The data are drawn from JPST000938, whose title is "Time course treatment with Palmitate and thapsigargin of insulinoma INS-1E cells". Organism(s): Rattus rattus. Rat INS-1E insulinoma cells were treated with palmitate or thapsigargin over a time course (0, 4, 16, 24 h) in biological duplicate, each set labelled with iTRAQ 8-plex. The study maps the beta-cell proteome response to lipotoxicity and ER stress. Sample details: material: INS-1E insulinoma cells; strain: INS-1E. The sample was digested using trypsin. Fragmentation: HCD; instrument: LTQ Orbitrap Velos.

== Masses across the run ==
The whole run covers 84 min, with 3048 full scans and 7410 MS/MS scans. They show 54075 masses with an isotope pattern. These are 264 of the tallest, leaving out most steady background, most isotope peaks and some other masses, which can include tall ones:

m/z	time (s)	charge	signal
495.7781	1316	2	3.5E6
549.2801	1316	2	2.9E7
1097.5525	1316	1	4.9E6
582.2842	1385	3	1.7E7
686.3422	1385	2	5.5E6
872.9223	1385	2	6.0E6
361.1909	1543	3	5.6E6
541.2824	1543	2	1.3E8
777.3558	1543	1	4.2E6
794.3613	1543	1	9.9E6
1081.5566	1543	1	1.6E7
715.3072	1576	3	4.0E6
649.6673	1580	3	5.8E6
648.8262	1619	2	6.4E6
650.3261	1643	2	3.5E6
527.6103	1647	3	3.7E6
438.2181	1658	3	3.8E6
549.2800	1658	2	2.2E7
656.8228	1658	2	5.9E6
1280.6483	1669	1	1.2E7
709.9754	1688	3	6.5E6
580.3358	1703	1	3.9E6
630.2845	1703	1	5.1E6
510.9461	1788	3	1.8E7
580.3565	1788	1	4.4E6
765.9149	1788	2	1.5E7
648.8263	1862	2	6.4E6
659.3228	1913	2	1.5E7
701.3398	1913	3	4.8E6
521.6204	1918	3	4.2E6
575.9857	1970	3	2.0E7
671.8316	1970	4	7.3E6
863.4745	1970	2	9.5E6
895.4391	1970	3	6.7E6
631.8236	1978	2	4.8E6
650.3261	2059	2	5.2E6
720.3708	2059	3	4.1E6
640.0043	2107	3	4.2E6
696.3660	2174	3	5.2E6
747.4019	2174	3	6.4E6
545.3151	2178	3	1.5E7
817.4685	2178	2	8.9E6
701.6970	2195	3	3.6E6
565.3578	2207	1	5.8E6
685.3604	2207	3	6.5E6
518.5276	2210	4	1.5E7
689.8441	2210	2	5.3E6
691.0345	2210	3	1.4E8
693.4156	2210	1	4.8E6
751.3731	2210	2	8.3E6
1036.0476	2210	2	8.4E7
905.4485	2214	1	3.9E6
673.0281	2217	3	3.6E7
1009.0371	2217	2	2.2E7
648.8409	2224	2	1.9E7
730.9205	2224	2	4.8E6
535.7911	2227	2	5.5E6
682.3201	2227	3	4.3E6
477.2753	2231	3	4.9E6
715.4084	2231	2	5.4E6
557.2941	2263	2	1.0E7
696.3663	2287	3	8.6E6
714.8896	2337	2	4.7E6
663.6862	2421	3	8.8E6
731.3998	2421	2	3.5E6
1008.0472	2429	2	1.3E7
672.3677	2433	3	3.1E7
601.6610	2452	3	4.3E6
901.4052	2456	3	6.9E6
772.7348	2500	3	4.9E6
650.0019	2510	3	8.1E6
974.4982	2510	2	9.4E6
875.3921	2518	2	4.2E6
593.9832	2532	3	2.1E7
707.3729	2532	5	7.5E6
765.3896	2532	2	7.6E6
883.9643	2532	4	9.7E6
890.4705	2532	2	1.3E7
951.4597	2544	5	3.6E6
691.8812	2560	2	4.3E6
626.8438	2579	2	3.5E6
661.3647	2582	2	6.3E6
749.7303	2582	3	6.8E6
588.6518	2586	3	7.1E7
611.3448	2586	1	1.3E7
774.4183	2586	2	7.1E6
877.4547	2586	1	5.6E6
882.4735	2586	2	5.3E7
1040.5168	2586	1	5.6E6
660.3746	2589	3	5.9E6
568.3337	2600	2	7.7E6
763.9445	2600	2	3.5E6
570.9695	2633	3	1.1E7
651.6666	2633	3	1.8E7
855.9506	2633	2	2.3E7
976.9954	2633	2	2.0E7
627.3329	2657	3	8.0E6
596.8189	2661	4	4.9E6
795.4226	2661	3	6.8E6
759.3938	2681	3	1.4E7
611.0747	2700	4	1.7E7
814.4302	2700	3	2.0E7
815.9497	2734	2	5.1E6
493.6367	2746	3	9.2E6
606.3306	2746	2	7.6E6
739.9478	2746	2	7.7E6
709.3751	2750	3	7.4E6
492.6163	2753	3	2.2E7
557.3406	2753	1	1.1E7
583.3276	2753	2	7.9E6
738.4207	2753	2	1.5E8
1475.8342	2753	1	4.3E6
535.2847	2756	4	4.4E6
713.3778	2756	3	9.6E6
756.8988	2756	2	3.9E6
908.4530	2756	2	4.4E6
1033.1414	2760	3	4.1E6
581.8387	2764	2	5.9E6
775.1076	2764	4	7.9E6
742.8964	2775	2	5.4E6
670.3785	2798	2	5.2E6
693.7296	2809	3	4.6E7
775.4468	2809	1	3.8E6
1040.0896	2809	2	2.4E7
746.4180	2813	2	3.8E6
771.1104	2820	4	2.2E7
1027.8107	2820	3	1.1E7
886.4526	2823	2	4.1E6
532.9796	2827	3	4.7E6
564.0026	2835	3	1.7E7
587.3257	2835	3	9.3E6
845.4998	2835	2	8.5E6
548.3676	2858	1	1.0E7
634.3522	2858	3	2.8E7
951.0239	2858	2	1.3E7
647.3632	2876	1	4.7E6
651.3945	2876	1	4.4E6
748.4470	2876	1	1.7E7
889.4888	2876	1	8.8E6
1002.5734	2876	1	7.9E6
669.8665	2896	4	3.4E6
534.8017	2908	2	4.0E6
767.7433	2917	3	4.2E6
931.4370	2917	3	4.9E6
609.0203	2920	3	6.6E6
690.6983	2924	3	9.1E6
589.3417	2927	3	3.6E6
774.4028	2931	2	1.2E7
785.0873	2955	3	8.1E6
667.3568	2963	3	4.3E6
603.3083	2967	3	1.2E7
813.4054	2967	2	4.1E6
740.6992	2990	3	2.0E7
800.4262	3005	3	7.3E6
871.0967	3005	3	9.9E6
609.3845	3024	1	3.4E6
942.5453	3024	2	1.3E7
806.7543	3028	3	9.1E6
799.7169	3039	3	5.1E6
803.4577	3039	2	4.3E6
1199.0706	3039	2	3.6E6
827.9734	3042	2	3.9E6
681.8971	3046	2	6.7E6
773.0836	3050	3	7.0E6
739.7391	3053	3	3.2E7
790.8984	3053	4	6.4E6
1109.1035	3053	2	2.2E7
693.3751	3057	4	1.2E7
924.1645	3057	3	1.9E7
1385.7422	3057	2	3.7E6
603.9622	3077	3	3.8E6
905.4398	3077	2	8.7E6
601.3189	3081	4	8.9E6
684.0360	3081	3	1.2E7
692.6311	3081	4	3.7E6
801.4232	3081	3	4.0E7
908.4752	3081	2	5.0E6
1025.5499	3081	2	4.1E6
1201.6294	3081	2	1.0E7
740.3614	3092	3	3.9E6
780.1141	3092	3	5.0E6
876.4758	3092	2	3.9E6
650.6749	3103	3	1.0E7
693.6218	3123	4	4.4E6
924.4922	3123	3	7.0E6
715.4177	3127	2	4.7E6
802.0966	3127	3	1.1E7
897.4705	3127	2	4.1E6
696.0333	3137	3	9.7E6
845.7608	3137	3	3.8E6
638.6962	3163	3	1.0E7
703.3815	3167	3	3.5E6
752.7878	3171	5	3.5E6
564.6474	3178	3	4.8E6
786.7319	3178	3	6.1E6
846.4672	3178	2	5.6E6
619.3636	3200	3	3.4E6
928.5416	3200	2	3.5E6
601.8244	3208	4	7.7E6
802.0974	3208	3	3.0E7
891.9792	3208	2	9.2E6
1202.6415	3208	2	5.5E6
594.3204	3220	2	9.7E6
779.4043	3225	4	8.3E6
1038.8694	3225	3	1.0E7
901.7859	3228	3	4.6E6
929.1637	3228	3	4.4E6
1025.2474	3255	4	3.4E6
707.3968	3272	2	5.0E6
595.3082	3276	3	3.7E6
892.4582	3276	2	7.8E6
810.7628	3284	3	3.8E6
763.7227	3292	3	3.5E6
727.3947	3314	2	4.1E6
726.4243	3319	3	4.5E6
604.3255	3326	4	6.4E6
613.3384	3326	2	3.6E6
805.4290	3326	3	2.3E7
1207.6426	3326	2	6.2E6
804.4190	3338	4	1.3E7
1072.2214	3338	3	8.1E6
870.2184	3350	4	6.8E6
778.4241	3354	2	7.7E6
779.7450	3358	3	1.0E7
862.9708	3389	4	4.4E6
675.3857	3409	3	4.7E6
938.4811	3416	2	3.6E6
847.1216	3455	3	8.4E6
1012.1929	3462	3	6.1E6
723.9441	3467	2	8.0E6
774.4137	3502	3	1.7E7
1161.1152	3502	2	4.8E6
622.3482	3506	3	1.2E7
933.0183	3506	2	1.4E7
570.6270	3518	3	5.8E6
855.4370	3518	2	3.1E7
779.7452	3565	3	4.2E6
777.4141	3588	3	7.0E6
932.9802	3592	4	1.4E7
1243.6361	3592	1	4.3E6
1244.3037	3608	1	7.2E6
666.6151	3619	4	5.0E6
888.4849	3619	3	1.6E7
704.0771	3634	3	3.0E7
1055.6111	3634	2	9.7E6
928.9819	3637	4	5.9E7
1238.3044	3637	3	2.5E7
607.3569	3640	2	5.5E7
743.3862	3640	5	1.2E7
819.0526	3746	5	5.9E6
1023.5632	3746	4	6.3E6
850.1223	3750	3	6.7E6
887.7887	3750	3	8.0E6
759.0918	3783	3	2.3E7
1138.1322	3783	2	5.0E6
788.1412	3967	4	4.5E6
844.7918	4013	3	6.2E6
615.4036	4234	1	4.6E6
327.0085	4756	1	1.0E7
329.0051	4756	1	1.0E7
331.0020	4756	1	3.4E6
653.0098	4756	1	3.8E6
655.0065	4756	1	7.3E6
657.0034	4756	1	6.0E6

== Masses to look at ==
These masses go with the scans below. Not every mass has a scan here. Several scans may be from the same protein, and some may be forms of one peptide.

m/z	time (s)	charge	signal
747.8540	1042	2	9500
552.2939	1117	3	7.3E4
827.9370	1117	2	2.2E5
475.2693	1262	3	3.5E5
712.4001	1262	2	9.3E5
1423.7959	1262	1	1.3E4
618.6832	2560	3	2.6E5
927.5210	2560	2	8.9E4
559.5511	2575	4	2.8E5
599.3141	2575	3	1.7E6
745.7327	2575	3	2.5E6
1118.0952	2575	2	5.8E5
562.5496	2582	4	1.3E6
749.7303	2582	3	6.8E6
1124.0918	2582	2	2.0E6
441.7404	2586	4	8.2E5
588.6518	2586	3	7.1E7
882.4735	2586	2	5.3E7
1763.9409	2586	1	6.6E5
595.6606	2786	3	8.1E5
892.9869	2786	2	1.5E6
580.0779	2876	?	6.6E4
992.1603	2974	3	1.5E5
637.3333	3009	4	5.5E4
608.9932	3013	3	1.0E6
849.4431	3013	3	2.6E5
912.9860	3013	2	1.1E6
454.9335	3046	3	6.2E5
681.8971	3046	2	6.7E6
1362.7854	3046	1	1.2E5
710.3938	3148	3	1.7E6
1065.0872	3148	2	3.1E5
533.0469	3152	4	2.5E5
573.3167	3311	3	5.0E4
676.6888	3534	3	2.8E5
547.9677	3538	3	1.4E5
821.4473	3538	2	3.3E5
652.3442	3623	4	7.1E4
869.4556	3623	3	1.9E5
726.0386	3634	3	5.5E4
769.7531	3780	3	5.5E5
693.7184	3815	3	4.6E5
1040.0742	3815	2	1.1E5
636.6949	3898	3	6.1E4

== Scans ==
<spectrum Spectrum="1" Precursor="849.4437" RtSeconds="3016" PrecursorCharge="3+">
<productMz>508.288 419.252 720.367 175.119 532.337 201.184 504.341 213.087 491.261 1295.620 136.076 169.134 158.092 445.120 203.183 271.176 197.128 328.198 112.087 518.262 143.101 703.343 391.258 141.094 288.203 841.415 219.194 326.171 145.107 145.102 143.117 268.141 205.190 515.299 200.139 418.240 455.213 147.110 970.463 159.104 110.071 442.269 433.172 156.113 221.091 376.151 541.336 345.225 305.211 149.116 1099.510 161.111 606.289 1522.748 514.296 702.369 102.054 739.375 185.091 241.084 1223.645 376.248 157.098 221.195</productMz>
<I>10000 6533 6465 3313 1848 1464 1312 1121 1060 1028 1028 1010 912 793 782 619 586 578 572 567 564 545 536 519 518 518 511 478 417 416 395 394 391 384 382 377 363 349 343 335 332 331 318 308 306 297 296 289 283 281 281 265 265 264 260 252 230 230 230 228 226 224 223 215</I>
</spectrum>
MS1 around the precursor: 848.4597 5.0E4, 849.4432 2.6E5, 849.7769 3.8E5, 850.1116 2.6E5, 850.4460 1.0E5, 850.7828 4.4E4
Peptide call: [iTRAQ8plex]-NLPVEEAGRLAQEDPDYGLR (confidence 90%)
Source protein: Catalase (Cat, P04762, Rattus norvegicus)
Identified fragments:
* 175.119 = y1+
* 288.203 = y2+
* 345.225 = y3+
* 508.288 = y4+
* 720.367 = y6+
* 419.252 = b1+
* 532.337 = b2+
* 158.092 = y1-NH3+
* 271.176 = y2-NH3+
* 328.198 = y3-NH3+
* 491.261 = y4-NH3+
* 606.289 = y5-NH3+
* 703.343 = y6-NH3+
* 391.258 = a1+
* 504.341 = a2+
* 169.134 = int(PV-CO)
* 185.091 = int(DP-CO)
* 197.128 = int(PV)
* 213.087 = int(DP)
* 221.091 = int(YG)
* 326.171 = int(PVE)
* 376.151 = int(PDY)
* 433.172 = int(PDYG)
* 455.213 = int(PVEE)
* 102.054 = Imm-E
* 112.087 = Imm-R-NH3
* 136.076 = Imm-Y
* 305.211 = whole tag

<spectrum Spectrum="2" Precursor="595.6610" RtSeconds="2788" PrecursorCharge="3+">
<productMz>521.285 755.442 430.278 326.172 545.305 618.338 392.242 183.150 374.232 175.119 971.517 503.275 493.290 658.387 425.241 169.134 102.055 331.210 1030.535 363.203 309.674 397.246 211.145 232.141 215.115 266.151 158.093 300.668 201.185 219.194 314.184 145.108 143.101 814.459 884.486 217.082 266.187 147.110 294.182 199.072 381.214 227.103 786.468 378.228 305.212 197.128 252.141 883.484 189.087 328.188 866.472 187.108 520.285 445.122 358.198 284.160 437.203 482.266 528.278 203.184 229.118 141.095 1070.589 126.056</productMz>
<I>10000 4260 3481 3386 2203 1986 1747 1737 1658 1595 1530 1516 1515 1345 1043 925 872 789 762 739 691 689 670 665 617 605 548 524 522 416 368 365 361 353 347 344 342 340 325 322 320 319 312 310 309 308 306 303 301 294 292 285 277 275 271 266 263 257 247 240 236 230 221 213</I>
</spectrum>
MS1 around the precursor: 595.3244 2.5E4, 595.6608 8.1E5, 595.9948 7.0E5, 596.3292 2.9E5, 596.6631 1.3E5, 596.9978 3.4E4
Peptide call: [iTRAQ8plex]-SEPPVSEPLDVVGR (confidence 99%)
Source protein: Phosphofurin acidic cluster sorting protein 1 (Pacs1, O88588, Rattus norvegicus)
Identified fragments:
* 175.119 = y1+
* 232.141 = y2+
* 331.210 = y3+
* 430.278 = y4+
* 545.305 = y5+
* 658.387 = y6+
* 755.442 = y7+
* 378.228 = y7++
* 884.486 = y8+
* 971.517 = y9+
* 1070.589 = y10+
* 392.242 = b1+
* 521.285 = b2+
* 618.338 = b3+
* 814.459 = b5+
* 1030.535 = b7+
* 158.093 = y1-NH3+
* 215.115 = y2-NH3+
* 314.184 = y3-NH3+
* 528.278 = y5-NH3+
* 866.472 = y8-H2O+
* 503.275 = b2-H2O+
* 883.484 = b6-H2O+
* 493.290 = a2+
* 786.468 = a5+
* 169.134 = int(PV-CO)
* 183.150 = int(PL-CO)
* 187.108 = int(VS)
* 189.087 = int(SE-CO)
* 197.128 = int(PV)
* 199.072 = int(SE-H2O)
* 211.145 = int(PL)
* 217.082 = int(SE)
* 227.103 = int(EP)
* 229.118 = int(LD)
* 266.151 = int(PVS-H2O)
* 284.160 = int(PVS)
* 294.182 = int(PPV)
* 326.172 = int(PLD)
* 328.188 = int(LDV)
* 381.214 = int(PPVS)
* 425.241 = int(PLDV)
* 102.055 = Imm-E
* 305.212 = whole tag

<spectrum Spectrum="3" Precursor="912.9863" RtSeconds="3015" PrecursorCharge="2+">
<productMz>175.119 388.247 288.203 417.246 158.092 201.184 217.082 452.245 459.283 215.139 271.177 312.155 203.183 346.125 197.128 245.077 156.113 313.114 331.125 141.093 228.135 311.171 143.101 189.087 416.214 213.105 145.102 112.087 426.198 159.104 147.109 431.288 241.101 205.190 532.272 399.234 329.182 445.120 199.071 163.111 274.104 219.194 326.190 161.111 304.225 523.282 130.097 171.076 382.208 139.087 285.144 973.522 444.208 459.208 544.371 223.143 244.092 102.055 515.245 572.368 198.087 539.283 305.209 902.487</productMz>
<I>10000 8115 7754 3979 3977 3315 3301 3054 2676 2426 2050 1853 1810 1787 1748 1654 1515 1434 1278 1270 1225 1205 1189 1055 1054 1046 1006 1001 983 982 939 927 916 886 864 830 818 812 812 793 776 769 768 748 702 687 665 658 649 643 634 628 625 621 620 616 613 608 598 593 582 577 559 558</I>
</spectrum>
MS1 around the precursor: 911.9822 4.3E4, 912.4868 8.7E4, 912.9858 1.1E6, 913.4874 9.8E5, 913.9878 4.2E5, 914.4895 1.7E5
Peptide call: [iTRAQ8plex]-M[Oxidation]AISEGGLLTDEIR (confidence 99%)
Source protein: TBC1 domain family member 20 (Tbc1d20, F7EVY6, Rattus norvegicus)
Identified fragments:
* 175.119 = y1+
* 288.203 = y2+
* 417.246 = y3+
* 532.272 = y4+
* 973.522 = y9+
* 452.245 = b1+
* 523.282 = b2+
* 158.092 = y1-NH3+
* 271.177 = y2-NH3+
* 399.234 = y3-H2O+
* 515.245 = y4-NH3+
* 459.283 = b2-CH4SO+
* 572.368 = b3-CH4SO+
* 902.487 = b7-CH4SO+
* 228.135 = int(GGL)
* 244.092 = int(EGG)
* 274.104 = int(SEG)
* 331.125 = int(SEGG)
* 346.125 = int(TDE)
* 459.208 = int(LTDE)
* 102.055 = Imm-E
* 112.087 = Imm-R-NH3
* 305.209 = whole tag

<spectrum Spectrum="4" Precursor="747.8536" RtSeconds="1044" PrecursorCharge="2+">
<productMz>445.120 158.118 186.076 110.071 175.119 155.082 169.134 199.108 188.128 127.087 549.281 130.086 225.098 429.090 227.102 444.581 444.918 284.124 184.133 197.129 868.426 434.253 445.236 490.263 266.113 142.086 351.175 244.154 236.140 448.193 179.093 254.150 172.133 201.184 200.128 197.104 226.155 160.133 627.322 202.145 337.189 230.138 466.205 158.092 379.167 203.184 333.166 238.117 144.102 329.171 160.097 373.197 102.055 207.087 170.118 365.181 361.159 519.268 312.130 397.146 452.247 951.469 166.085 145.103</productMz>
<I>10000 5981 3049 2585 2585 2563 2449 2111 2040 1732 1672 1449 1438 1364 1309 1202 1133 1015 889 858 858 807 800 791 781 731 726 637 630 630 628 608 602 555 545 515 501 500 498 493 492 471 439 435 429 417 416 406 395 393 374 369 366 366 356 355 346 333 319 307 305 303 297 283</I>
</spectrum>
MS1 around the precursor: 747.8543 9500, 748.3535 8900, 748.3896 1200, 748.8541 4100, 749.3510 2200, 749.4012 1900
Peptide call: no peptide assigned

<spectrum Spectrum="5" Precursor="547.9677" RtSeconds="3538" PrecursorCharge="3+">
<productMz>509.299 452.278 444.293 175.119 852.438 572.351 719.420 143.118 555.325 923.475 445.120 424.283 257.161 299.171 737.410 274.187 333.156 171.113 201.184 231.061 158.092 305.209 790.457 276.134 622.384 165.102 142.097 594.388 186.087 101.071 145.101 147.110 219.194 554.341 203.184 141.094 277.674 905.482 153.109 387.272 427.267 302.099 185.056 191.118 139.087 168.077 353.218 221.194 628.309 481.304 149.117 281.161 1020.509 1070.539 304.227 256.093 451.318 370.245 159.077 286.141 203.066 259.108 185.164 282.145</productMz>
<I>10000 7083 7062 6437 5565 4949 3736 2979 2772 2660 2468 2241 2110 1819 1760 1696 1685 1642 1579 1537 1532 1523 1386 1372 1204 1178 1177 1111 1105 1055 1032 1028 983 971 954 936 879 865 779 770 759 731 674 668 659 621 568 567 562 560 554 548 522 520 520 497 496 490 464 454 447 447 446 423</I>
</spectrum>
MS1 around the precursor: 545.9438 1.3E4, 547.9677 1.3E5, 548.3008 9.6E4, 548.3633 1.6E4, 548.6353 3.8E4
Peptide call: [iTRAQ8plex]-FGIDDAFQGLVR (confidence 99%)
Source protein: GTP-binding protein Rit2 (Rit2, Q5BJQ5, Rattus norvegicus)
Identified fragments:
* 175.119 = y1+
* 274.187 = y2+
* 387.272 = y3+
* 444.293 = y4+
* 572.351 = y5+
* 719.420 = y6+
* 790.457 = y7+
* 905.482 = y8+
* 1020.509 = y9+
* 452.278 = b1+
* 509.299 = b2+
* 622.384 = b3+
* 737.410 = b4+
* 852.438 = b5+
* 923.475 = b6+
* 1070.539 = b7+
* 158.092 = y1-NH3+
* 257.161 = y2-NH3+
* 370.245 = y3-NH3+
* 427.267 = y4-NH3+
* 555.325 = y5-NH3+
* 424.283 = a1+
* 481.304 = a2+
* 594.388 = a3+
* 143.118 = int(GI-CO)
* 171.113 = int(GI)
* 186.087 = int(QG)
* 203.066 = int(DD-CO)
* 231.061 = int(DD)
* 276.134 = int(FQ)
* 286.141 = int(GID)
* 299.171 = int(QGL)
* 302.099 = int(DDA)
* 333.156 = int(FQG)
* 101.071 = Imm-Q
* 305.209 = whole tag

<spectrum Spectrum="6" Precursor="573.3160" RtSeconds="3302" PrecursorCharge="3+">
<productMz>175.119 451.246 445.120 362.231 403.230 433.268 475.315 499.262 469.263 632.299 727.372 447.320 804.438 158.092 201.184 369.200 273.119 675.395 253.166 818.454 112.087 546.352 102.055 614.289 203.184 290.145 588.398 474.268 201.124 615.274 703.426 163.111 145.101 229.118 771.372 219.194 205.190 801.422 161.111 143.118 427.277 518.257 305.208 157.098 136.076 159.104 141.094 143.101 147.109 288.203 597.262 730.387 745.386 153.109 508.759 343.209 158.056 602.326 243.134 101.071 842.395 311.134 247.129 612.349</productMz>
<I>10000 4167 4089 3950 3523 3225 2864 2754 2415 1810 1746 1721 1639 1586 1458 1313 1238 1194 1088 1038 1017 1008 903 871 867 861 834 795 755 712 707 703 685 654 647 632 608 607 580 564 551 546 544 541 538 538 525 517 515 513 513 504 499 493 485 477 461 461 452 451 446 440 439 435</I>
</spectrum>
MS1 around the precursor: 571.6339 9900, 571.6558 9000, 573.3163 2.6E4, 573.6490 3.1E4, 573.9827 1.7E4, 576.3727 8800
Peptide call: [iTRAQ8plex]-QLEELAQQAIDR (confidence 99%)
Source protein: Glutathione synthetase (Gss, P46413, Rattus norvegicus)
Identified fragments:
* 175.119 = y1+
* 290.145 = y2+
* 403.230 = y3+
* 474.268 = y4+
* 602.326 = y5+
* 730.387 = y6+
* 801.422 = y7+
* 433.268 = b1+
* 546.352 = b2+
* 675.395 = b3+
* 804.438 = b4+
* 158.092 = y1-NH3+
* 273.119 = y2-NH3+
* 101.071 = Imm-Q
* 102.055 = Imm-E
* 112.087 = Imm-R-NH3
* 305.208 = whole tag

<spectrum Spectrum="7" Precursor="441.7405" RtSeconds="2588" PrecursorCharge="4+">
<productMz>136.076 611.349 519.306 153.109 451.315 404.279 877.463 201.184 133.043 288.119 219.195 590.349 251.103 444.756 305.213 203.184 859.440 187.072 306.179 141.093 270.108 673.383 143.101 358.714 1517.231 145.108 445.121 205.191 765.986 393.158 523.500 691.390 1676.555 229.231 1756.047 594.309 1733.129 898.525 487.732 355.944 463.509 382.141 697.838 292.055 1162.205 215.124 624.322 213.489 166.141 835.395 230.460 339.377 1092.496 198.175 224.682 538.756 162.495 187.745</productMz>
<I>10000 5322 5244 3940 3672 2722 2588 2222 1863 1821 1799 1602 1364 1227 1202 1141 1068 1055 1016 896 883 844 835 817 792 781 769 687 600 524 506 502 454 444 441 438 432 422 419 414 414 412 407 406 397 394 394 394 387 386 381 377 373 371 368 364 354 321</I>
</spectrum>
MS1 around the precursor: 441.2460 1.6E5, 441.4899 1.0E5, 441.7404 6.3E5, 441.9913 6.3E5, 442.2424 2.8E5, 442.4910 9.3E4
Peptide call: [iTRAQ8plex]-VDATADYIC[Carbamidomethyl]K[iTRAQ8plex] (confidence 99%)
Source protein: ATP-citrate synthase (Acly, P16638, Rattus norvegicus)
Identified fragments:
* 451.315 = y1+
* 611.349 = y2+
* 306.179 = y2++
* 404.279 = b1+
* 519.306 = b2+
* 590.349 = b3+
* 691.390 = b4+
* 877.463 = b6+
* 594.309 = y2-NH3+
* 673.383 = b4-H2O+
* 859.440 = b6-H2O+
* 187.072 = int(DA)
* 270.108 = int(DAT-H2O)
* 288.119 = int(DAT)
* 133.043 = Imm-C(cam)
* 136.076 = Imm-Y
* 305.213 = whole tag

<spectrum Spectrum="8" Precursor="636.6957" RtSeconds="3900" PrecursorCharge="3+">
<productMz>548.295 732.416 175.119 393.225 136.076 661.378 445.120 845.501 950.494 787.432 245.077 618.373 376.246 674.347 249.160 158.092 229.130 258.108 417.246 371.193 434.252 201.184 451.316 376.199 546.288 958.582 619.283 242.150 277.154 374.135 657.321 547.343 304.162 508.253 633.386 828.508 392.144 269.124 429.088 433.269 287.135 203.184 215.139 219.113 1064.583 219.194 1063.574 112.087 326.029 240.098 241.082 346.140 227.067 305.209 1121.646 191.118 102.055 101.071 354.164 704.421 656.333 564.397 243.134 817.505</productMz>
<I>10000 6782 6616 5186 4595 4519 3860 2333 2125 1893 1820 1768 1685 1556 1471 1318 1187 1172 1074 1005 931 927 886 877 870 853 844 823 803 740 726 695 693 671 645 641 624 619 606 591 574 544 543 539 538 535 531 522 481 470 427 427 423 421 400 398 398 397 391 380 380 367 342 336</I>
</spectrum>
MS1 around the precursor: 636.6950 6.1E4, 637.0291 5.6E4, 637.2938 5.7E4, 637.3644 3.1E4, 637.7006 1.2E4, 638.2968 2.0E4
Peptide call: [iTRAQ8plex]-AGDIALLYLQEIER (confidence 99%)
Source protein: Tetratricopeptide repeat protein 7B (Ttc7b, A0A8I6A7F1, Rattus norvegicus)
Identified fragments:
* 175.119 = y1+
* 304.162 = y2+
* 417.246 = y3+
* 546.288 = y4+
* 674.347 = y5+
* 787.432 = y6+
* 950.494 = y7+
* 1063.574 = y8+
* 376.246 = b1+
* 433.269 = b2+
* 548.295 = b3+
* 661.378 = b4+
* 732.416 = b5+
* 845.501 = b6+
* 958.582 = b7+
* 1121.646 = b8+
* 158.092 = y1-NH3+
* 287.135 = y2-NH3+
* 656.333 = y5-H2O+
* 657.321 = y5-NH3+
* 633.386 = a4+
* 704.421 = a5+
* 817.505 = a6+
* 215.139 = int(EI-CO)
* 240.098 = int(QE-H2O)
* 242.150 = int(LQ)
* 243.134 = int(EI)
* 249.160 = int(LY-CO)
* 258.108 = int(QE)
* 277.154 = int(LY)
* 371.193 = int(LQE)
* 101.071 = Imm-Q
* 102.055 = Imm-E
* 112.087 = Imm-R-NH3
* 136.076 = Imm-Y
* 305.209 = whole tag
* 1064.583 = y8+ isotope

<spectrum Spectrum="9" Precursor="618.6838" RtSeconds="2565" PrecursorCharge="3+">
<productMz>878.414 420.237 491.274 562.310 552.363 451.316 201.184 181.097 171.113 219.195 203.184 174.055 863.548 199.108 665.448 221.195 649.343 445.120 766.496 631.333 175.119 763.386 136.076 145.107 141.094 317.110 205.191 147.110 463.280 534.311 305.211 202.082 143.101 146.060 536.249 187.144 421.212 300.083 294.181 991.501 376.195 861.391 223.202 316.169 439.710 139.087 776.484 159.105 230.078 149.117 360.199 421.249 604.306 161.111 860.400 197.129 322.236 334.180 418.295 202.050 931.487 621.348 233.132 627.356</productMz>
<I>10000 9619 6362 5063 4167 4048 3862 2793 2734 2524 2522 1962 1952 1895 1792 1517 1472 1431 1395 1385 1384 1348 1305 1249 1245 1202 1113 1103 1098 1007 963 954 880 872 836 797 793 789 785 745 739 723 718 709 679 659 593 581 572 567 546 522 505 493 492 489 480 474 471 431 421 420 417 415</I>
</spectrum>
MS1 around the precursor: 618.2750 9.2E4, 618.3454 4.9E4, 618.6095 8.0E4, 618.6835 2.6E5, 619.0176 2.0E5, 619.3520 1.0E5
Peptide call: [iTRAQ8plex]-DAASNDIPTLTK[iTRAQ8plex] (confidence 99%)
Source protein: Reticulon-4 (Rtn4, Q9JK11, Rattus norvegicus)
Identified fragments:
* 451.316 = y1+
* 552.363 = y2+
* 665.448 = y3+
* 766.496 = y4+
* 863.548 = y5+
* 420.237 = b1+
* 491.274 = b2+
* 562.310 = b3+
* 649.343 = b4+
* 763.386 = b5+
* 878.414 = b6+
* 991.501 = b7+
* 631.333 = b4-H2O+
* 860.400 = b6-H2O+
* 861.391 = b6-NH3+
* 463.280 = a2+
* 534.311 = a3+
* 621.348 = a4+
* 171.113 = int(PT-CO)
* 181.097 = int(PT-H2O)
* 199.108 = int(PT)
* 202.082 = int(SN)
* 230.078 = int(ND)
* 317.110 = int(SND)
* 305.211 = whole tag

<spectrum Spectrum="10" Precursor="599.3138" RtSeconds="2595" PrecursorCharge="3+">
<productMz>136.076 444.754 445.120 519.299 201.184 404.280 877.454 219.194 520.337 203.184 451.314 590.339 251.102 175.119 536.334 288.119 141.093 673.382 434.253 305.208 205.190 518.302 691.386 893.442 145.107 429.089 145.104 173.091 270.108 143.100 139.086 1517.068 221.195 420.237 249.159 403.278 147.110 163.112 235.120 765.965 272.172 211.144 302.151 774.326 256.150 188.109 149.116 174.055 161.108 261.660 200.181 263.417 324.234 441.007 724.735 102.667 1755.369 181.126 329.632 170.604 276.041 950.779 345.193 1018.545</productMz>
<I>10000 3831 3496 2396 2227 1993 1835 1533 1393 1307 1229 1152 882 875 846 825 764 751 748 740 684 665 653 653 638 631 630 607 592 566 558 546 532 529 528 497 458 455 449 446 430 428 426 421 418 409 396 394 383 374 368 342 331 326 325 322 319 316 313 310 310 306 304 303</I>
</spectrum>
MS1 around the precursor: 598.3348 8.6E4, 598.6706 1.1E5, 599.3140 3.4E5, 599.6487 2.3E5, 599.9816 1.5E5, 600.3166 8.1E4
Peptide call: no peptide assigned

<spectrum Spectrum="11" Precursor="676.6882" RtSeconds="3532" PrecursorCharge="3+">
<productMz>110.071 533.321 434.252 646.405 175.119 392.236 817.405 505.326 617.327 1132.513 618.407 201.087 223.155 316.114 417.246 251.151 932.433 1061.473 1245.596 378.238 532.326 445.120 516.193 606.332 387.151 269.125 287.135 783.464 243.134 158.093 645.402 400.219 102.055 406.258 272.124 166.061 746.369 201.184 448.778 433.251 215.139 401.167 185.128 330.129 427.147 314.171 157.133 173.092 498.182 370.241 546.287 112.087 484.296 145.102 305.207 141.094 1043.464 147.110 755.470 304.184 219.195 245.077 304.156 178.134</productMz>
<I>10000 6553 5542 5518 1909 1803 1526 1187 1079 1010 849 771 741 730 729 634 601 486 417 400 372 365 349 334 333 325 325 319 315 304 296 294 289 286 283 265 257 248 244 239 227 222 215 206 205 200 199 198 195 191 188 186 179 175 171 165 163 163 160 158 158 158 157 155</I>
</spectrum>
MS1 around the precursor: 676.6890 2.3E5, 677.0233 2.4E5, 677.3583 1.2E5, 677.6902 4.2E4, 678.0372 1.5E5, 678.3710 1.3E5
Peptide call: [iTRAQ8plex]-EVIHLAEDAEAELER (confidence 99%)
Source protein: Alpha-1,3-mannosyl-glycoprotein 2-beta-N-acetylglucosaminyltransferase (Mgat1, Q09325, Rattus norvegicus)
Identified fragments:
* 175.119 = y1+
* 304.156 = y2+
* 417.246 = y3+
* 546.287 = y4+
* 617.327 = y5+
* 746.369 = y6+
* 817.405 = y7+
* 932.433 = y8+
* 1061.473 = y9+
* 1132.513 = y10+
* 1245.596 = y11+
* 434.252 = b1+
* 533.321 = b2+
* 646.405 = b3+
* 783.464 = b4+
* 392.236 = b4++
* 448.778 = b5++
* 484.296 = b6++
* 606.332 = b8++
* 158.093 = y1-NH3+
* 287.135 = y2-NH3+
* 400.219 = y3-NH3+
* 1043.464 = y9-H2O+
* 406.258 = a1+
* 505.326 = a2+
* 618.407 = a3+
* 755.470 = a4+
* 157.133 = int(LA-CO)
* 173.092 = int(AE-CO)
* 185.128 = int(LA)
* 201.087 = int(AE)
* 215.139 = int(EL-CO)
* 223.155 = int(IH-CO)
* 243.134 = int(EL)
* 245.077 = int(ED)
* 251.151 = int(IH)
* 272.124 = int(AEA)
* 314.171 = int(LAE)
* 316.114 = int(AED)
* 330.129 = int(EAE)
* 387.151 = int(AEDA)
* 401.167 = int(AEAE)
* 102.055 = Imm-E
* 110.071 = Imm-H
* 112.087 = Imm-R-NH3
* 305.207 = whole tag

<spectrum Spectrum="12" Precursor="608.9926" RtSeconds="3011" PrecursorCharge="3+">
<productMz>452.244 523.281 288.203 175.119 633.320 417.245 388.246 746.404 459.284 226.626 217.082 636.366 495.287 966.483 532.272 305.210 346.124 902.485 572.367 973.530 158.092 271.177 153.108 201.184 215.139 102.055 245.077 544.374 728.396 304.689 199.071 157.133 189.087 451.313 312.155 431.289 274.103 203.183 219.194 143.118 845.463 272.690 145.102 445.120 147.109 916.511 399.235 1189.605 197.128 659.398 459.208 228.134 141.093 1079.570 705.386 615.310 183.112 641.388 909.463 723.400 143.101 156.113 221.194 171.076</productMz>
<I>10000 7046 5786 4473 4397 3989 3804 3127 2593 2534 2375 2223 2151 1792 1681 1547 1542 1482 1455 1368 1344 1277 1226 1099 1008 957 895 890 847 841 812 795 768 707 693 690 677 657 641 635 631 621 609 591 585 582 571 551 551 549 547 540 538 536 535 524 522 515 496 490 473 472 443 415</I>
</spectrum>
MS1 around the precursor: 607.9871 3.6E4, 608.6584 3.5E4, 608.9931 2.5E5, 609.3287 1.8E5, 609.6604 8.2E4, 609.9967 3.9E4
Same neutral mass as scan 3, in a different charge state and at about the same time. Shared peaks include that scan's b1+, b2+, y1+, y2+, y3+, y4+ and y9+.
Peptide call: [iTRAQ8plex]-M[Oxidation]AISEGGLLTDEIR (confidence 99%)
Source protein: TBC1 domain family member 20 (Tbc1d20, F7EVY6, Rattus norvegicus)
Identified fragments:
* 175.119 = y1+
* 288.203 = y2+
* 417.245 = y3+
* 532.272 = y4+
* 633.320 = y5+
* 746.404 = y6+
* 916.511 = y8+
* 973.530 = y9+
* 1189.605 = y11+
* 452.244 = b1+
* 523.281 = b2+
* 636.366 = b3+
* 723.400 = b4+
* 909.463 = b6+
* 966.483 = b7+
* 1079.570 = b8+
* 158.092 = y1-NH3+
* 271.177 = y2-NH3+
* 399.235 = y3-H2O+
* 615.310 = y5-H2O+
* 728.396 = y6-H2O+
* 459.284 = b2-CH4SO+
* 572.367 = b3-CH4SO+
* 659.398 = b4-CH4SO+
* 705.386 = b4-H2O+
* 845.463 = b6-CH4SO+
* 902.485 = b7-CH4SO+
* 495.287 = a2+
* 189.087 = int(SE-CO)
* 197.128 = int(LT-H2O)
* 199.071 = int(SE-H2O)
* 215.139 = int(LT)
* 217.082 = int(SE)
* 228.134 = int(GGL)
* 245.077 = int(DE)
* 274.103 = int(SEG)
* 346.124 = int(TDE)
* 459.208 = int(LTDE)
* 102.055 = Imm-E
* 305.210 = whole tag

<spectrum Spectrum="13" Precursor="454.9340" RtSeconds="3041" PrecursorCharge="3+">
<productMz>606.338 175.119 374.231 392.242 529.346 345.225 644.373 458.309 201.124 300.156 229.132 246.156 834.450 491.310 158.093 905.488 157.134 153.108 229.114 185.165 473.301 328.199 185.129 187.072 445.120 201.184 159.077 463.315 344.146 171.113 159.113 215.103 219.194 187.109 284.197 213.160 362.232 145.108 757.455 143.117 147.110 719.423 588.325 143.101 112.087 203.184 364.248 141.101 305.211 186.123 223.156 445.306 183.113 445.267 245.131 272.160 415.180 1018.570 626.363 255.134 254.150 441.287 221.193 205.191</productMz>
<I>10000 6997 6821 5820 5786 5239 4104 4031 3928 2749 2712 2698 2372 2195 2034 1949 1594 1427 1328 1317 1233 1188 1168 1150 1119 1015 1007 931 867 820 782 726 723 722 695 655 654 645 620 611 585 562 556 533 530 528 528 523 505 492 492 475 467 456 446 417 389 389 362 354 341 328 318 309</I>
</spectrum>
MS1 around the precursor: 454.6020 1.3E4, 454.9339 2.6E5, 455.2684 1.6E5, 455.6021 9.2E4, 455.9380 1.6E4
Peptide call: [iTRAQ8plex]-SVDLDALVAR (confidence 99%)
Source protein: CD2-associated protein (Cd2ap, F1LRS8, Rattus norvegicus)
Identified fragments:
* 175.119 = y1+
* 246.156 = y2+
* 345.225 = y3+
* 458.309 = y4+
* 529.346 = y5+
* 644.373 = y6+
* 757.455 = y7+
* 392.242 = b1+
* 491.310 = b2+
* 606.338 = b3+
* 719.423 = b4+
* 834.450 = b5+
* 905.488 = b6+
* 1018.570 = b7+
* 158.093 = y1-NH3+
* 229.132 = y2-NH3+
* 328.199 = y3-NH3+
* 441.287 = y4-NH3+
* 626.363 = y6-H2O+
* 473.301 = b2-H2O+
* 588.325 = b3-H2O+
* 364.248 = a1+
* 463.315 = a2+
* 143.117 = int(VA-CO)
* 157.134 = int(AL-CO)
* 159.077 = int(DA-CO)
* 171.113 = int(VA)
* 185.129 = int(AL)
* 185.165 = int(LV-CO)
* 187.072 = int(DA)
* 187.109 = int(VD-CO)
* 201.124 = int(DL-CO)
* 213.160 = int(LV)
* 215.103 = int(VD)
* 229.114 = int(DL)
* 284.197 = int(ALV)
* 300.156 = int(LDA)
* 344.146 = int(DLD)
* 415.180 = int(DLDA)
* 112.087 = Imm-R-NH3
* 305.211 = whole tag

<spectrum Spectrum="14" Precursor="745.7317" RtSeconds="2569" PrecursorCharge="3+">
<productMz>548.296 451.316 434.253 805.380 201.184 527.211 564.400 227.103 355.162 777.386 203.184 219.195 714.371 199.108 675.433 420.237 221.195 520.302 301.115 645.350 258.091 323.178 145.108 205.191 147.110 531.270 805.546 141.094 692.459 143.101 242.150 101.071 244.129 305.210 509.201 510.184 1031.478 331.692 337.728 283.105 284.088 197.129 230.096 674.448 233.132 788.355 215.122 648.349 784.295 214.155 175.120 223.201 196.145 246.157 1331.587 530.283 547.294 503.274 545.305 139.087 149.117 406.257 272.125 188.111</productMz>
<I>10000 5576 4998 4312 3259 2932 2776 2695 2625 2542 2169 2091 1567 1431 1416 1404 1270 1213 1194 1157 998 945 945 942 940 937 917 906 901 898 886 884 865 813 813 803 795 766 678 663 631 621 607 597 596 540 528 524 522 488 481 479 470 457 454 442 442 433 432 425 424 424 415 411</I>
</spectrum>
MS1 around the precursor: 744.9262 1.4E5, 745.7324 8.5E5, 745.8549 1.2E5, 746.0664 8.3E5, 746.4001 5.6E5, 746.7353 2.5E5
Peptide call: [iTRAQ8plex]-ENPC[Carbamidomethyl]PEQGDVIQIK[iTRAQ8plex] (confidence 99%)
Source protein: Wolf-Hirschhorn syndrome candidate 2 (Human) (Nelfa, Q5U2N1, Rattus norvegicus)
Identified fragments:
* 451.316 = y1+
* 564.400 = y2+
* 692.459 = y3+
* 805.546 = y4+
* 434.253 = b1+
* 548.296 = b2+
* 645.350 = b3+
* 805.380 = b4+
* 1031.478 = b6+
* 1331.587 = b9+
* 674.448 = y3-H2O+
* 675.433 = y3-NH3+
* 530.283 = b2-H2O+
* 531.270 = b2-NH3+
* 788.355 = b4-NH3+
* 406.257 = a1+
* 520.302 = a2+
* 777.386 = a4+
* 199.108 = int(PE-CO)
* 214.155 = int(IQ-CO)
* 227.103 = int(PE)
* 230.096 = int(PC[Carbamidomethyl]-CO)
* 242.150 = int(IQ)
* 258.091 = int(PC[Carbamidomethyl])
* 272.125 = int(GDV)
* 301.115 = int(QGD)
* 355.162 = int(PEQ)
* 527.211 = int(PEQGD)
* 101.071 = Imm-Q
* 305.210 = whole tag

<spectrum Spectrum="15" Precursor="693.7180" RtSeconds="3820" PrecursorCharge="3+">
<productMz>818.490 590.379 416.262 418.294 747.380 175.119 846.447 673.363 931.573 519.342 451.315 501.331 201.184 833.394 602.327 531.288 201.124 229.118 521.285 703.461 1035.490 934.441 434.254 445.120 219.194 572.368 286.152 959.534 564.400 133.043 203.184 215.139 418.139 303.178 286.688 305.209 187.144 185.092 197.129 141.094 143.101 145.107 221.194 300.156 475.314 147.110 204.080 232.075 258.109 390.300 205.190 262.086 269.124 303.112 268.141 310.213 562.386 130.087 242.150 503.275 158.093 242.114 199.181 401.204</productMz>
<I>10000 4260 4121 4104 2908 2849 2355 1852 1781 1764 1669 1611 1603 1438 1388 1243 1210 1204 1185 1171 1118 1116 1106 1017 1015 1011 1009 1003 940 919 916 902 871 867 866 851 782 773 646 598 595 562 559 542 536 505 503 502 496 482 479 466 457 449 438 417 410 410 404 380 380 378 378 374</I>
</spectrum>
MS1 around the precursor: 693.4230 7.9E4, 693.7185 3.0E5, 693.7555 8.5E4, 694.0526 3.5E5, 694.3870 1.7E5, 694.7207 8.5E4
Peptide call: [iTRAQ8plex]-LTAIDILTTC[Carbamidomethyl]AADIQR (confidence 99%)
Source protein: U5 small nuclear ribonucleoprotein 200 kDa helicase (Snrnp200, F1LNJ2, Rattus norvegicus)
Identified fragments:
* 175.119 = y1+
* 303.178 = y2+
* 416.262 = y3+
* 531.288 = y4+
* 602.327 = y5+
* 673.363 = y6+
* 833.394 = y7+
* 934.441 = y8+
* 1035.490 = y9+
* 418.294 = b1+
* 519.342 = b2+
* 590.379 = b3+
* 703.461 = b4+
* 818.490 = b5+
* 931.573 = b6+
* 158.093 = y1-NH3+
* 286.152 = y2-NH3+
* 501.331 = b2-H2O+
* 572.368 = b3-H2O+
* 390.300 = a1+
* 562.386 = a3+
* 187.144 = int(LT-CO)
* 197.129 = int(LT-H2O)
* 201.124 = int(ID-CO)
* 204.080 = int(C[Carbamidomethyl]A-CO)
* 215.139 = int(LT)
* 229.118 = int(ID)
* 232.075 = int(C[Carbamidomethyl]A)
* 242.150 = int(IQ)
* 258.109 = int(AAD)
* 262.086 = int(TC[Carbamidomethyl])
* 300.156 = int(AID)
* 303.112 = int(C[Carbamidomethyl]AA)
* 401.204 = int(TAID)
* 418.139 = int(C[Carbamidomethyl]AAD)
* 133.043 = Imm-C(cam)
* 305.209 = whole tag

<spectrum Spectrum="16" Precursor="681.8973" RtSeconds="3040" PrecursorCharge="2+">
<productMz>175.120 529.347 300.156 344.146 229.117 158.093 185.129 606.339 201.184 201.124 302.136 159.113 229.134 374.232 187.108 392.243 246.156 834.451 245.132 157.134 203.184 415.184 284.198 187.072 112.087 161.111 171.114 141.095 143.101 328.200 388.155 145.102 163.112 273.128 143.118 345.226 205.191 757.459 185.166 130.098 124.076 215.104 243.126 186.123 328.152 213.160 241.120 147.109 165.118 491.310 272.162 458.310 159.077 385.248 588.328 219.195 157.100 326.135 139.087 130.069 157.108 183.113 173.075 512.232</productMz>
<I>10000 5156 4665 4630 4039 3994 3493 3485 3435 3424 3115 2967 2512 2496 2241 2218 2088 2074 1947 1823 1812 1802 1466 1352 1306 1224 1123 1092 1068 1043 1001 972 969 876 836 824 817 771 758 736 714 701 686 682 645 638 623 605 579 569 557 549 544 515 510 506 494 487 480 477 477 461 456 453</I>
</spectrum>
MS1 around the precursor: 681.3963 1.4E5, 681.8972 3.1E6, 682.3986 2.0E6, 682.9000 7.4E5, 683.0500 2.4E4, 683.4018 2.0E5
Same neutral mass as scan 13, in a different charge state and at about the same time. Recurring here: that scan's b3+, b5+, y1+, y2+, y3+, y4+, y5+ and y7+.
Peptide call: [iTRAQ8plex]-SVDLDALVAR (confidence 99%)
Source protein: CD2-associated protein (Cd2ap, F1LRS8, Rattus norvegicus)
Identified fragments:
* 175.120 = y1+
* 246.156 = y2+
* 345.226 = y3+
* 458.310 = y4+
* 529.347 = y5+
* 757.459 = y7+
* 392.243 = b1+
* 491.310 = b2+
* 606.339 = b3+
* 834.451 = b5+
* 157.108 = y1-H2O+
* 158.093 = y1-NH3+
* 328.200 = y3-NH3+
* 588.328 = b3-H2O+
* 284.198 = int(ALV)
* 300.156 = int(LDA)
* 344.146 = int(DLD)
* 415.184 = int(DLDA)
* 112.087 = Imm-R-NH3

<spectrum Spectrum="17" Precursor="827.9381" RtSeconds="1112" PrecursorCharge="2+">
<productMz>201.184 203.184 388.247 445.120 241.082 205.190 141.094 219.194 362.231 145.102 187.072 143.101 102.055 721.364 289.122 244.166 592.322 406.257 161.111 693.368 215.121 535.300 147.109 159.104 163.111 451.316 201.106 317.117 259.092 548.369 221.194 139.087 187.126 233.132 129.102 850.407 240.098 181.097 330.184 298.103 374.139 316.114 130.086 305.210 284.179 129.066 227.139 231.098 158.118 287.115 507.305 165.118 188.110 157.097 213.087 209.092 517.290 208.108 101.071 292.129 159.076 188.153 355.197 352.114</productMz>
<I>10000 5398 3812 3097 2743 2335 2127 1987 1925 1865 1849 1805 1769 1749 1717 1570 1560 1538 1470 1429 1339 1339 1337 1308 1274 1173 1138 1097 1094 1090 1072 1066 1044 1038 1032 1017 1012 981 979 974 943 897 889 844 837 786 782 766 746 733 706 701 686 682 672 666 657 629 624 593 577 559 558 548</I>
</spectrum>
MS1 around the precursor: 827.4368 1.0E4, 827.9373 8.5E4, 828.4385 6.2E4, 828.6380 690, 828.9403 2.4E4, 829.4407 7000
Peptide call: [iTRAQ8plex]-TEGEEEQPK[iTRAQ8plex] (confidence 90%)
Source protein: Protein XRP2 (Rp2, A6JZU2, Rattus norvegicus)
Identified fragments:
* 451.316 = y1+
* 548.369 = y2+
* 406.257 = b1+
* 535.300 = b2+
* 592.322 = b3+
* 721.364 = b4+
* 850.407 = b5+
* 517.290 = b2-H2O+
* 507.305 = a2+
* 693.368 = a4+
* 101.071 = Imm-Q
* 102.055 = Imm-E
* 305.210 = whole tag

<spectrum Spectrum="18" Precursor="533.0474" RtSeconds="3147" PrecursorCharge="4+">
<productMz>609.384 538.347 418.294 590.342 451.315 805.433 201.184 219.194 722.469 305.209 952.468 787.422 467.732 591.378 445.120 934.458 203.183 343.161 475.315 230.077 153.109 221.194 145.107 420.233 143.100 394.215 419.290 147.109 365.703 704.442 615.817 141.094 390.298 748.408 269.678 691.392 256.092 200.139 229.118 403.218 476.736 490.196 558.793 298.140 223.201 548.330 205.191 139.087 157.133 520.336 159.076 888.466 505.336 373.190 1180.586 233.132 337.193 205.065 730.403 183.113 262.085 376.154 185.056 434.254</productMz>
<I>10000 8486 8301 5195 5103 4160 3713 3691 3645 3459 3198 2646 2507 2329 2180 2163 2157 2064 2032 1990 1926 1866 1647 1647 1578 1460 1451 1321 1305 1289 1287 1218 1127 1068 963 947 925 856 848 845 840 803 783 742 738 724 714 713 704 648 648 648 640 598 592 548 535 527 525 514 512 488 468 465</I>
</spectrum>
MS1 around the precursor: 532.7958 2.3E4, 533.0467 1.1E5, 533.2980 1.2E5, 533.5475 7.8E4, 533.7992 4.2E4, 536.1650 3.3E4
Peptide call: [iTRAQ8plex]-IGN[Deamidated]TGGM[Oxidation]LDNILASK[iTRAQ8plex] (confidence 99%)
Source protein: ATP-citrate synthase (Acly, P16638, Rattus norvegicus)
Identified fragments:
* 451.315 = y1+
* 538.347 = y2+
* 269.678 = y2++
* 609.384 = y3+
* 722.469 = y4+
* 418.294 = b1+
* 475.315 = b2+
* 590.342 = b3+
* 691.392 = b4+
* 748.408 = b5+
* 805.433 = b6+
* 952.468 = b7+
* 1180.586 = b9+
* 520.336 = y2-H2O+
* 591.378 = y3-H2O+
* 730.403 = b5-H2O+
* 787.422 = b6-H2O+
* 888.466 = b7-CH4SO+
* 934.458 = b7-H2O+
* 390.298 = a1+
* 159.076 = int(TG)
* 205.065 = int(GM[Oxidation])
* 229.118 = int(LD)
* 230.077 = int(DN)
* 262.085 = int(GGM[Oxidation])
* 343.161 = int(LDN)
* 376.154 = int(M[Oxidation]LD)
* 490.196 = int(M[Oxidation]LDN)
* 305.209 = whole tag
* 419.290 = b1+ isotope

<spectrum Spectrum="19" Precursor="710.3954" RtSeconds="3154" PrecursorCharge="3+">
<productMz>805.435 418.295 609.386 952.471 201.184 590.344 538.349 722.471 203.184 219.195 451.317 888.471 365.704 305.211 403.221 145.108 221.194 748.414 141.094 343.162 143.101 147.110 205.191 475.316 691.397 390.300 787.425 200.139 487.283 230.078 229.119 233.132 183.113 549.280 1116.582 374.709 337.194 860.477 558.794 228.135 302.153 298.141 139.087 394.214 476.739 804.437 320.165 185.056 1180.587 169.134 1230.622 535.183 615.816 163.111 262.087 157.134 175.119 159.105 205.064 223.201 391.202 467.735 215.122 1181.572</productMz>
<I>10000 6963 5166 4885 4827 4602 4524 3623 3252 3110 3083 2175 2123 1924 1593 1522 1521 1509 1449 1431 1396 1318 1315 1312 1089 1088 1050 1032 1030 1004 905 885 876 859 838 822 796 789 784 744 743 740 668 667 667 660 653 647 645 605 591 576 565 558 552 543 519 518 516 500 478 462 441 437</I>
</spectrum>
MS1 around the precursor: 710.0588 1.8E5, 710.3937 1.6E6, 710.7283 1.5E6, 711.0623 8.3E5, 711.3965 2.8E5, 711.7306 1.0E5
Same neutral mass as scan 18, in a different charge state and at about the same time. Recurring here: that scan's b5+, b6+, b7+, b9+, y1+, y2+, y3+ and y4+.
Peptide call: [iTRAQ8plex]-IGN[Deamidated]TGGM[Oxidation]LDNILASK[iTRAQ8plex] (confidence 99%)
Source protein: ATP-citrate synthase (Acly, P16638, Rattus norvegicus)
Identified fragments:
* 451.317 = y1+
* 538.349 = y2+
* 609.386 = y3+
* 722.471 = y4+
* 418.295 = b1+
* 475.316 = b2+
* 590.344 = b3+
* 691.397 = b4+
* 748.414 = b5+
* 805.435 = b6+
* 952.471 = b7+
* 1180.587 = b9+
* 787.425 = b6-H2O+
* 888.471 = b7-CH4SO+
* 1116.582 = b9-CH4SO+
* 1230.622 = b10-CH4SO+
* 390.300 = a1+
* 200.139 = int(NI-CO)
* 205.064 = int(GM[Oxidation])
* 228.135 = int(NI)
* 229.119 = int(LD)
* 230.078 = int(DN)
* 262.087 = int(GGM[Oxidation])
* 343.162 = int(LDN)
* 305.211 = whole tag
* 1181.572 = b9+ isotope

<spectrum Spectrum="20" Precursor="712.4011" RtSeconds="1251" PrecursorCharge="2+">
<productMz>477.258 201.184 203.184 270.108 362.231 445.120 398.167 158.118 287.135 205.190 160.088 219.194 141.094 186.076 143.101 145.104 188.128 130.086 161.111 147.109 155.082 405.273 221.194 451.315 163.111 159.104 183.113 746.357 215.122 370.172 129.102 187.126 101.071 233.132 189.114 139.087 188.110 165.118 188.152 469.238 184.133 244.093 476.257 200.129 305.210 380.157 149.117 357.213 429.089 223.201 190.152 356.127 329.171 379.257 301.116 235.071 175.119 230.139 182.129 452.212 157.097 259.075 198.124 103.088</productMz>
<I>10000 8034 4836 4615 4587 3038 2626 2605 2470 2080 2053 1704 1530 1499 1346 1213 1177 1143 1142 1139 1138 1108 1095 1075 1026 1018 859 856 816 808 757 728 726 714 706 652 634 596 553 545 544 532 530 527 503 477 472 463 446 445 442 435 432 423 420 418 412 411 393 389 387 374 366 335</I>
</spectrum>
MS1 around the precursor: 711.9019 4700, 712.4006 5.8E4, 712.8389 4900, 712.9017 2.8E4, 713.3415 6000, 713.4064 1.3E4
Peptide call: [iTRAQ8plex]-GDPGDQVK[iTRAQ8plex] (confidence 99%)
Source protein: Family with sequence similarity 120 member A (Fam120a, D4AB03, Rattus norvegicus)
Identified fragments:
* 451.315 = y1+
* 362.231 = b1+
* 477.258 = b2+
* 746.357 = b5+
* 101.071 = Imm-Q
* 305.210 = whole tag

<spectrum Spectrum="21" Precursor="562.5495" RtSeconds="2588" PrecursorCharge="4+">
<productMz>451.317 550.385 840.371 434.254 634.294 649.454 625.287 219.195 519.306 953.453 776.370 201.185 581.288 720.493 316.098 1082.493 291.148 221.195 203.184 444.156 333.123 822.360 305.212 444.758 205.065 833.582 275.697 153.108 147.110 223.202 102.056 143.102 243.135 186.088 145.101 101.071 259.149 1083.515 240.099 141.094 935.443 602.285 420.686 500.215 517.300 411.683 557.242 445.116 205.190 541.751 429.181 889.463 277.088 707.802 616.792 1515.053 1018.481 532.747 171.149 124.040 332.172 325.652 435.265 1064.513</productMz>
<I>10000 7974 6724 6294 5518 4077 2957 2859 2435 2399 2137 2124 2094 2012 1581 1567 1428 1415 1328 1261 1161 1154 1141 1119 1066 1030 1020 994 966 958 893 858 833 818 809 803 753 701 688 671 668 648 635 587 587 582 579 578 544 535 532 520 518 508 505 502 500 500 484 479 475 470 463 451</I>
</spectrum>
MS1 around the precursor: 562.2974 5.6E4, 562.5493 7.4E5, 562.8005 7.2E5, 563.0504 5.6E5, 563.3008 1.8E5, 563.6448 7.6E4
Peptide call: [iTRAQ8plex]-EM[Oxidation]SGDLEQGM[Oxidation]LAVVK[iTRAQ8plex] (confidence 99%)
Source protein: Annexin (Anxa11, F7FLB7, Rattus norvegicus)
Identified fragments:
* 451.317 = y1+
* 550.385 = y2+
* 275.697 = y2++
* 649.454 = y3+
* 720.493 = y4+
* 833.582 = y5+
* 434.254 = b1+
* 581.288 = b2+
* 840.371 = b5+
* 953.453 = b6+
* 1082.493 = b7+
* 776.370 = b5-CH4SO+
* 822.360 = b5-H2O+
* 889.463 = b6-CH4SO+
* 935.443 = b6-H2O+
* 186.088 = int(QG)
* 205.065 = int(GM[Oxidation])
* 243.135 = int(LE)
* 333.123 = int(QGM[Oxidation])
* 101.071 = Imm-Q
* 102.056 = Imm-E
* 305.212 = whole tag
* 435.265 = b1+ isotope

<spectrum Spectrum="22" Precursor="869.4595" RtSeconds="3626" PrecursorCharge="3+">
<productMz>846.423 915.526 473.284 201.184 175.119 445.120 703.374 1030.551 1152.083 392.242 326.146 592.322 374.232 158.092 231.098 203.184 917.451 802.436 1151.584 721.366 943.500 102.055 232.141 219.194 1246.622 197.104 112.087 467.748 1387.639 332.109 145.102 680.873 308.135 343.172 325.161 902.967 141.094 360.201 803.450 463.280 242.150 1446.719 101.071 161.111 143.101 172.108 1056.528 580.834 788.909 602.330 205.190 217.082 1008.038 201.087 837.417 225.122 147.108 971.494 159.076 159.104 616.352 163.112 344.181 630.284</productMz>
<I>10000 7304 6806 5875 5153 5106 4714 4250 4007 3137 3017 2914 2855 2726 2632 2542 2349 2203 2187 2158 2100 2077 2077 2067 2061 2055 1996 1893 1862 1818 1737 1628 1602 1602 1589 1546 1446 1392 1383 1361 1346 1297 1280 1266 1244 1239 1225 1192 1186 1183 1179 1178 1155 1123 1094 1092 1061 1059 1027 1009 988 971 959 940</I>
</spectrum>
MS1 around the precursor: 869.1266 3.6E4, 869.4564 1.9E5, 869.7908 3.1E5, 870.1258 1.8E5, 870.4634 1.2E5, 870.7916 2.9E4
Peptide call: [iTRAQ8plex]-SAEEGRLLAESEDLVTELQGR (confidence 99%)
Source protein: NAD-dependent protein deacetylase sirtuin-7 (Sirt7, B2RZ55, Rattus norvegicus)
Identified fragments:
* 175.119 = y1+
* 232.141 = y2+
* 360.201 = y3+
* 473.284 = y4+
* 602.330 = y5+
* 703.374 = y6+
* 802.436 = y7+
* 915.526 = y8+
* 1030.551 = y9+
* 1246.622 = y11+
* 1446.719 = y13+
* 943.500 = y17++
* 392.242 = b1+
* 463.280 = b2+
* 592.322 = b3+
* 721.366 = b4+
* 467.748 = b6++
* 580.834 = b8++
* 616.352 = b9++
* 680.873 = b10++
* 788.909 = b12++
* 846.423 = b13++
* 902.967 = b14++
* 158.092 = y1-NH3+
* 343.172 = y3-NH3+
* 917.451 = b6-NH3+
* 837.417 = b13-H2O++
* 201.087 = int(AE)
* 217.082 = int(ES)
* 231.098 = int(TE)
* 242.150 = int(LQ)
* 332.109 = int(SED)
* 344.181 = int(TEL)
* 101.071 = Imm-Q
* 102.055 = Imm-E
* 112.087 = Imm-R-NH3
* 803.450 = y7+ isotope

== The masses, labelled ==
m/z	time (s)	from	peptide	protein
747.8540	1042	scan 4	unassigned	-
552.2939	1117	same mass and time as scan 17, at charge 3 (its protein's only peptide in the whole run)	[iTRAQ8plex]-TEGEEEQPK[iTRAQ8plex]	Rp2 (rests on one peptide)
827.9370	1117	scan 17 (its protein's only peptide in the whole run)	[iTRAQ8plex]-TEGEEEQPK[iTRAQ8plex]	Rp2 (rests on one peptide)
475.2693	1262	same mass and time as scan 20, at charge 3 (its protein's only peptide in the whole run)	[iTRAQ8plex]-GDPGDQVK[iTRAQ8plex]	Fam120a (rests on one peptide)
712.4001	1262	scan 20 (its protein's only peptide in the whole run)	[iTRAQ8plex]-GDPGDQVK[iTRAQ8plex]	Fam120a (rests on one peptide)
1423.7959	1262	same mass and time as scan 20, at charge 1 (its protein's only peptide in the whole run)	[iTRAQ8plex]-GDPGDQVK[iTRAQ8plex]	Fam120a (rests on one peptide)
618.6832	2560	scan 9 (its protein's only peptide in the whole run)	[iTRAQ8plex]-DAASNDIPTLTK[iTRAQ8plex]	Rtn4 (rests on one peptide)
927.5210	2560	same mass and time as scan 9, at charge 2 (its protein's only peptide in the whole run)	[iTRAQ8plex]-DAASNDIPTLTK[iTRAQ8plex]	Rtn4 (rests on one peptide)
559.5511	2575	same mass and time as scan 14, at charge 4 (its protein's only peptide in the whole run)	[iTRAQ8plex]-ENPC[Carbamidomethyl]PEQGDVIQIK[iTRAQ8plex]	Nelfa (rests on one peptide)
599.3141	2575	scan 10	unassigned	-
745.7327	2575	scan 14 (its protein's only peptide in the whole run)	[iTRAQ8plex]-ENPC[Carbamidomethyl]PEQGDVIQIK[iTRAQ8plex]	Nelfa (rests on one peptide)
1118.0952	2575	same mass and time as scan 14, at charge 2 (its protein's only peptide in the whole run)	[iTRAQ8plex]-ENPC[Carbamidomethyl]PEQGDVIQIK[iTRAQ8plex]	Nelfa (rests on one peptide)
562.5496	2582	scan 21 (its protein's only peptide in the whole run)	[iTRAQ8plex]-EM[Oxidation]SGDLEQGM[Oxidation]LAVVK[iTRAQ8plex]	Anxa11 (rests on one peptide)
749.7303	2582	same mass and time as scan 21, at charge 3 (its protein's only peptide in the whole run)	[iTRAQ8plex]-EM[Oxidation]SGDLEQGM[Oxidation]LAVVK[iTRAQ8plex]	Anxa11 (rests on one peptide)
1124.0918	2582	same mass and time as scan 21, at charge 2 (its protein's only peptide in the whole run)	[iTRAQ8plex]-EM[Oxidation]SGDLEQGM[Oxidation]LAVVK[iTRAQ8plex]	Anxa11 (rests on one peptide)
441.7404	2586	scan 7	[iTRAQ8plex]-VDATADYIC[Carbamidomethyl]K[iTRAQ8plex]	Acly
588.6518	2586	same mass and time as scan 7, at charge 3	[iTRAQ8plex]-VDATADYIC[Carbamidomethyl]K[iTRAQ8plex]	Acly
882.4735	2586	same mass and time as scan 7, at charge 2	[iTRAQ8plex]-VDATADYIC[Carbamidomethyl]K[iTRAQ8plex]	Acly
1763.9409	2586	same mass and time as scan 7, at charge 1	[iTRAQ8plex]-VDATADYIC[Carbamidomethyl]K[iTRAQ8plex]	Acly
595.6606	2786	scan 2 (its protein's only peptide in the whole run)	[iTRAQ8plex]-SEPPVSEPLDVVGR	Pacs1 (rests on one peptide)
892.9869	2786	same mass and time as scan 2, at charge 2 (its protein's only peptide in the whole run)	[iTRAQ8plex]-SEPPVSEPLDVVGR	Pacs1 (rests on one peptide)
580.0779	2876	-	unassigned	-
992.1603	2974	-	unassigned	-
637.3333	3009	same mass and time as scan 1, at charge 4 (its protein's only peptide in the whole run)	[iTRAQ8plex]-NLPVEEAGRLAQEDPDYGLR	Cat (rests on one peptide)
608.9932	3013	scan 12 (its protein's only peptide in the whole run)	[iTRAQ8plex]-M[Oxidation]AISEGGLLTDEIR	Tbc1d20 (rests on one peptide)
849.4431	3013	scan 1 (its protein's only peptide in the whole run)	[iTRAQ8plex]-NLPVEEAGRLAQEDPDYGLR	Cat (rests on one peptide)
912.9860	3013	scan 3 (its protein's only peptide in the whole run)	[iTRAQ8plex]-M[Oxidation]AISEGGLLTDEIR	Tbc1d20 (rests on one peptide)
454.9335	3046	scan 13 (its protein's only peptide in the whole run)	[iTRAQ8plex]-SVDLDALVAR	Cd2ap (rests on one peptide)
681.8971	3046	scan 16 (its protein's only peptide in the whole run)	[iTRAQ8plex]-SVDLDALVAR	Cd2ap (rests on one peptide)
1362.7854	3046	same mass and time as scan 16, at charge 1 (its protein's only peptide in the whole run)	[iTRAQ8plex]-SVDLDALVAR	Cd2ap (rests on one peptide)
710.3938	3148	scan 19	[iTRAQ8plex]-IGN[Deamidated]TGGM[Oxidation]LDNILASK[iTRAQ8plex]	Acly
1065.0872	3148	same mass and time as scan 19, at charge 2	[iTRAQ8plex]-IGN[Deamidated]TGGM[Oxidation]LDNILASK[iTRAQ8plex]	Acly
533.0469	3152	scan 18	[iTRAQ8plex]-IGN[Deamidated]TGGM[Oxidation]LDNILASK[iTRAQ8plex]	Acly
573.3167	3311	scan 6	[iTRAQ8plex]-QLEELAQQAIDR	Gss
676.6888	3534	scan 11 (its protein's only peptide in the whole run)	[iTRAQ8plex]-EVIHLAEDAEAELER	Mgat1 (rests on one peptide)
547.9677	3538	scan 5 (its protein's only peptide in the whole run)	[iTRAQ8plex]-FGIDDAFQGLVR	Rit2 (rests on one peptide)
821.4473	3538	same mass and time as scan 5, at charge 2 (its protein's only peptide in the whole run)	[iTRAQ8plex]-FGIDDAFQGLVR	Rit2 (rests on one peptide)
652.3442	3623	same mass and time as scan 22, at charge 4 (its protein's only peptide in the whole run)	[iTRAQ8plex]-SAEEGRLLAESEDLVTELQGR	Sirt7 (rests on one peptide)
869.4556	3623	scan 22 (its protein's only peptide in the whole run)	[iTRAQ8plex]-SAEEGRLLAESEDLVTELQGR	Sirt7 (rests on one peptide)
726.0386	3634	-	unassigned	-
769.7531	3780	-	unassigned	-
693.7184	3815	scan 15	[iTRAQ8plex]-LTAIDILTTC[Carbamidomethyl]AADIQR	Snrnp200
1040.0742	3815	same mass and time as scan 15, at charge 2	[iTRAQ8plex]-LTAIDILTTC[Carbamidomethyl]AADIQR	Snrnp200
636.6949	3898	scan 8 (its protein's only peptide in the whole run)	[iTRAQ8plex]-AGDIALLYLQEIER	Ttc7b (rests on one peptide)

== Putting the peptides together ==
- Scans 7, 18 and 19: 2 peptides of ATP-citrate synthase (Acly, P16638, Rattus norvegicus). These scans cover residues 221-230 and 635-649 of its 1100 residues.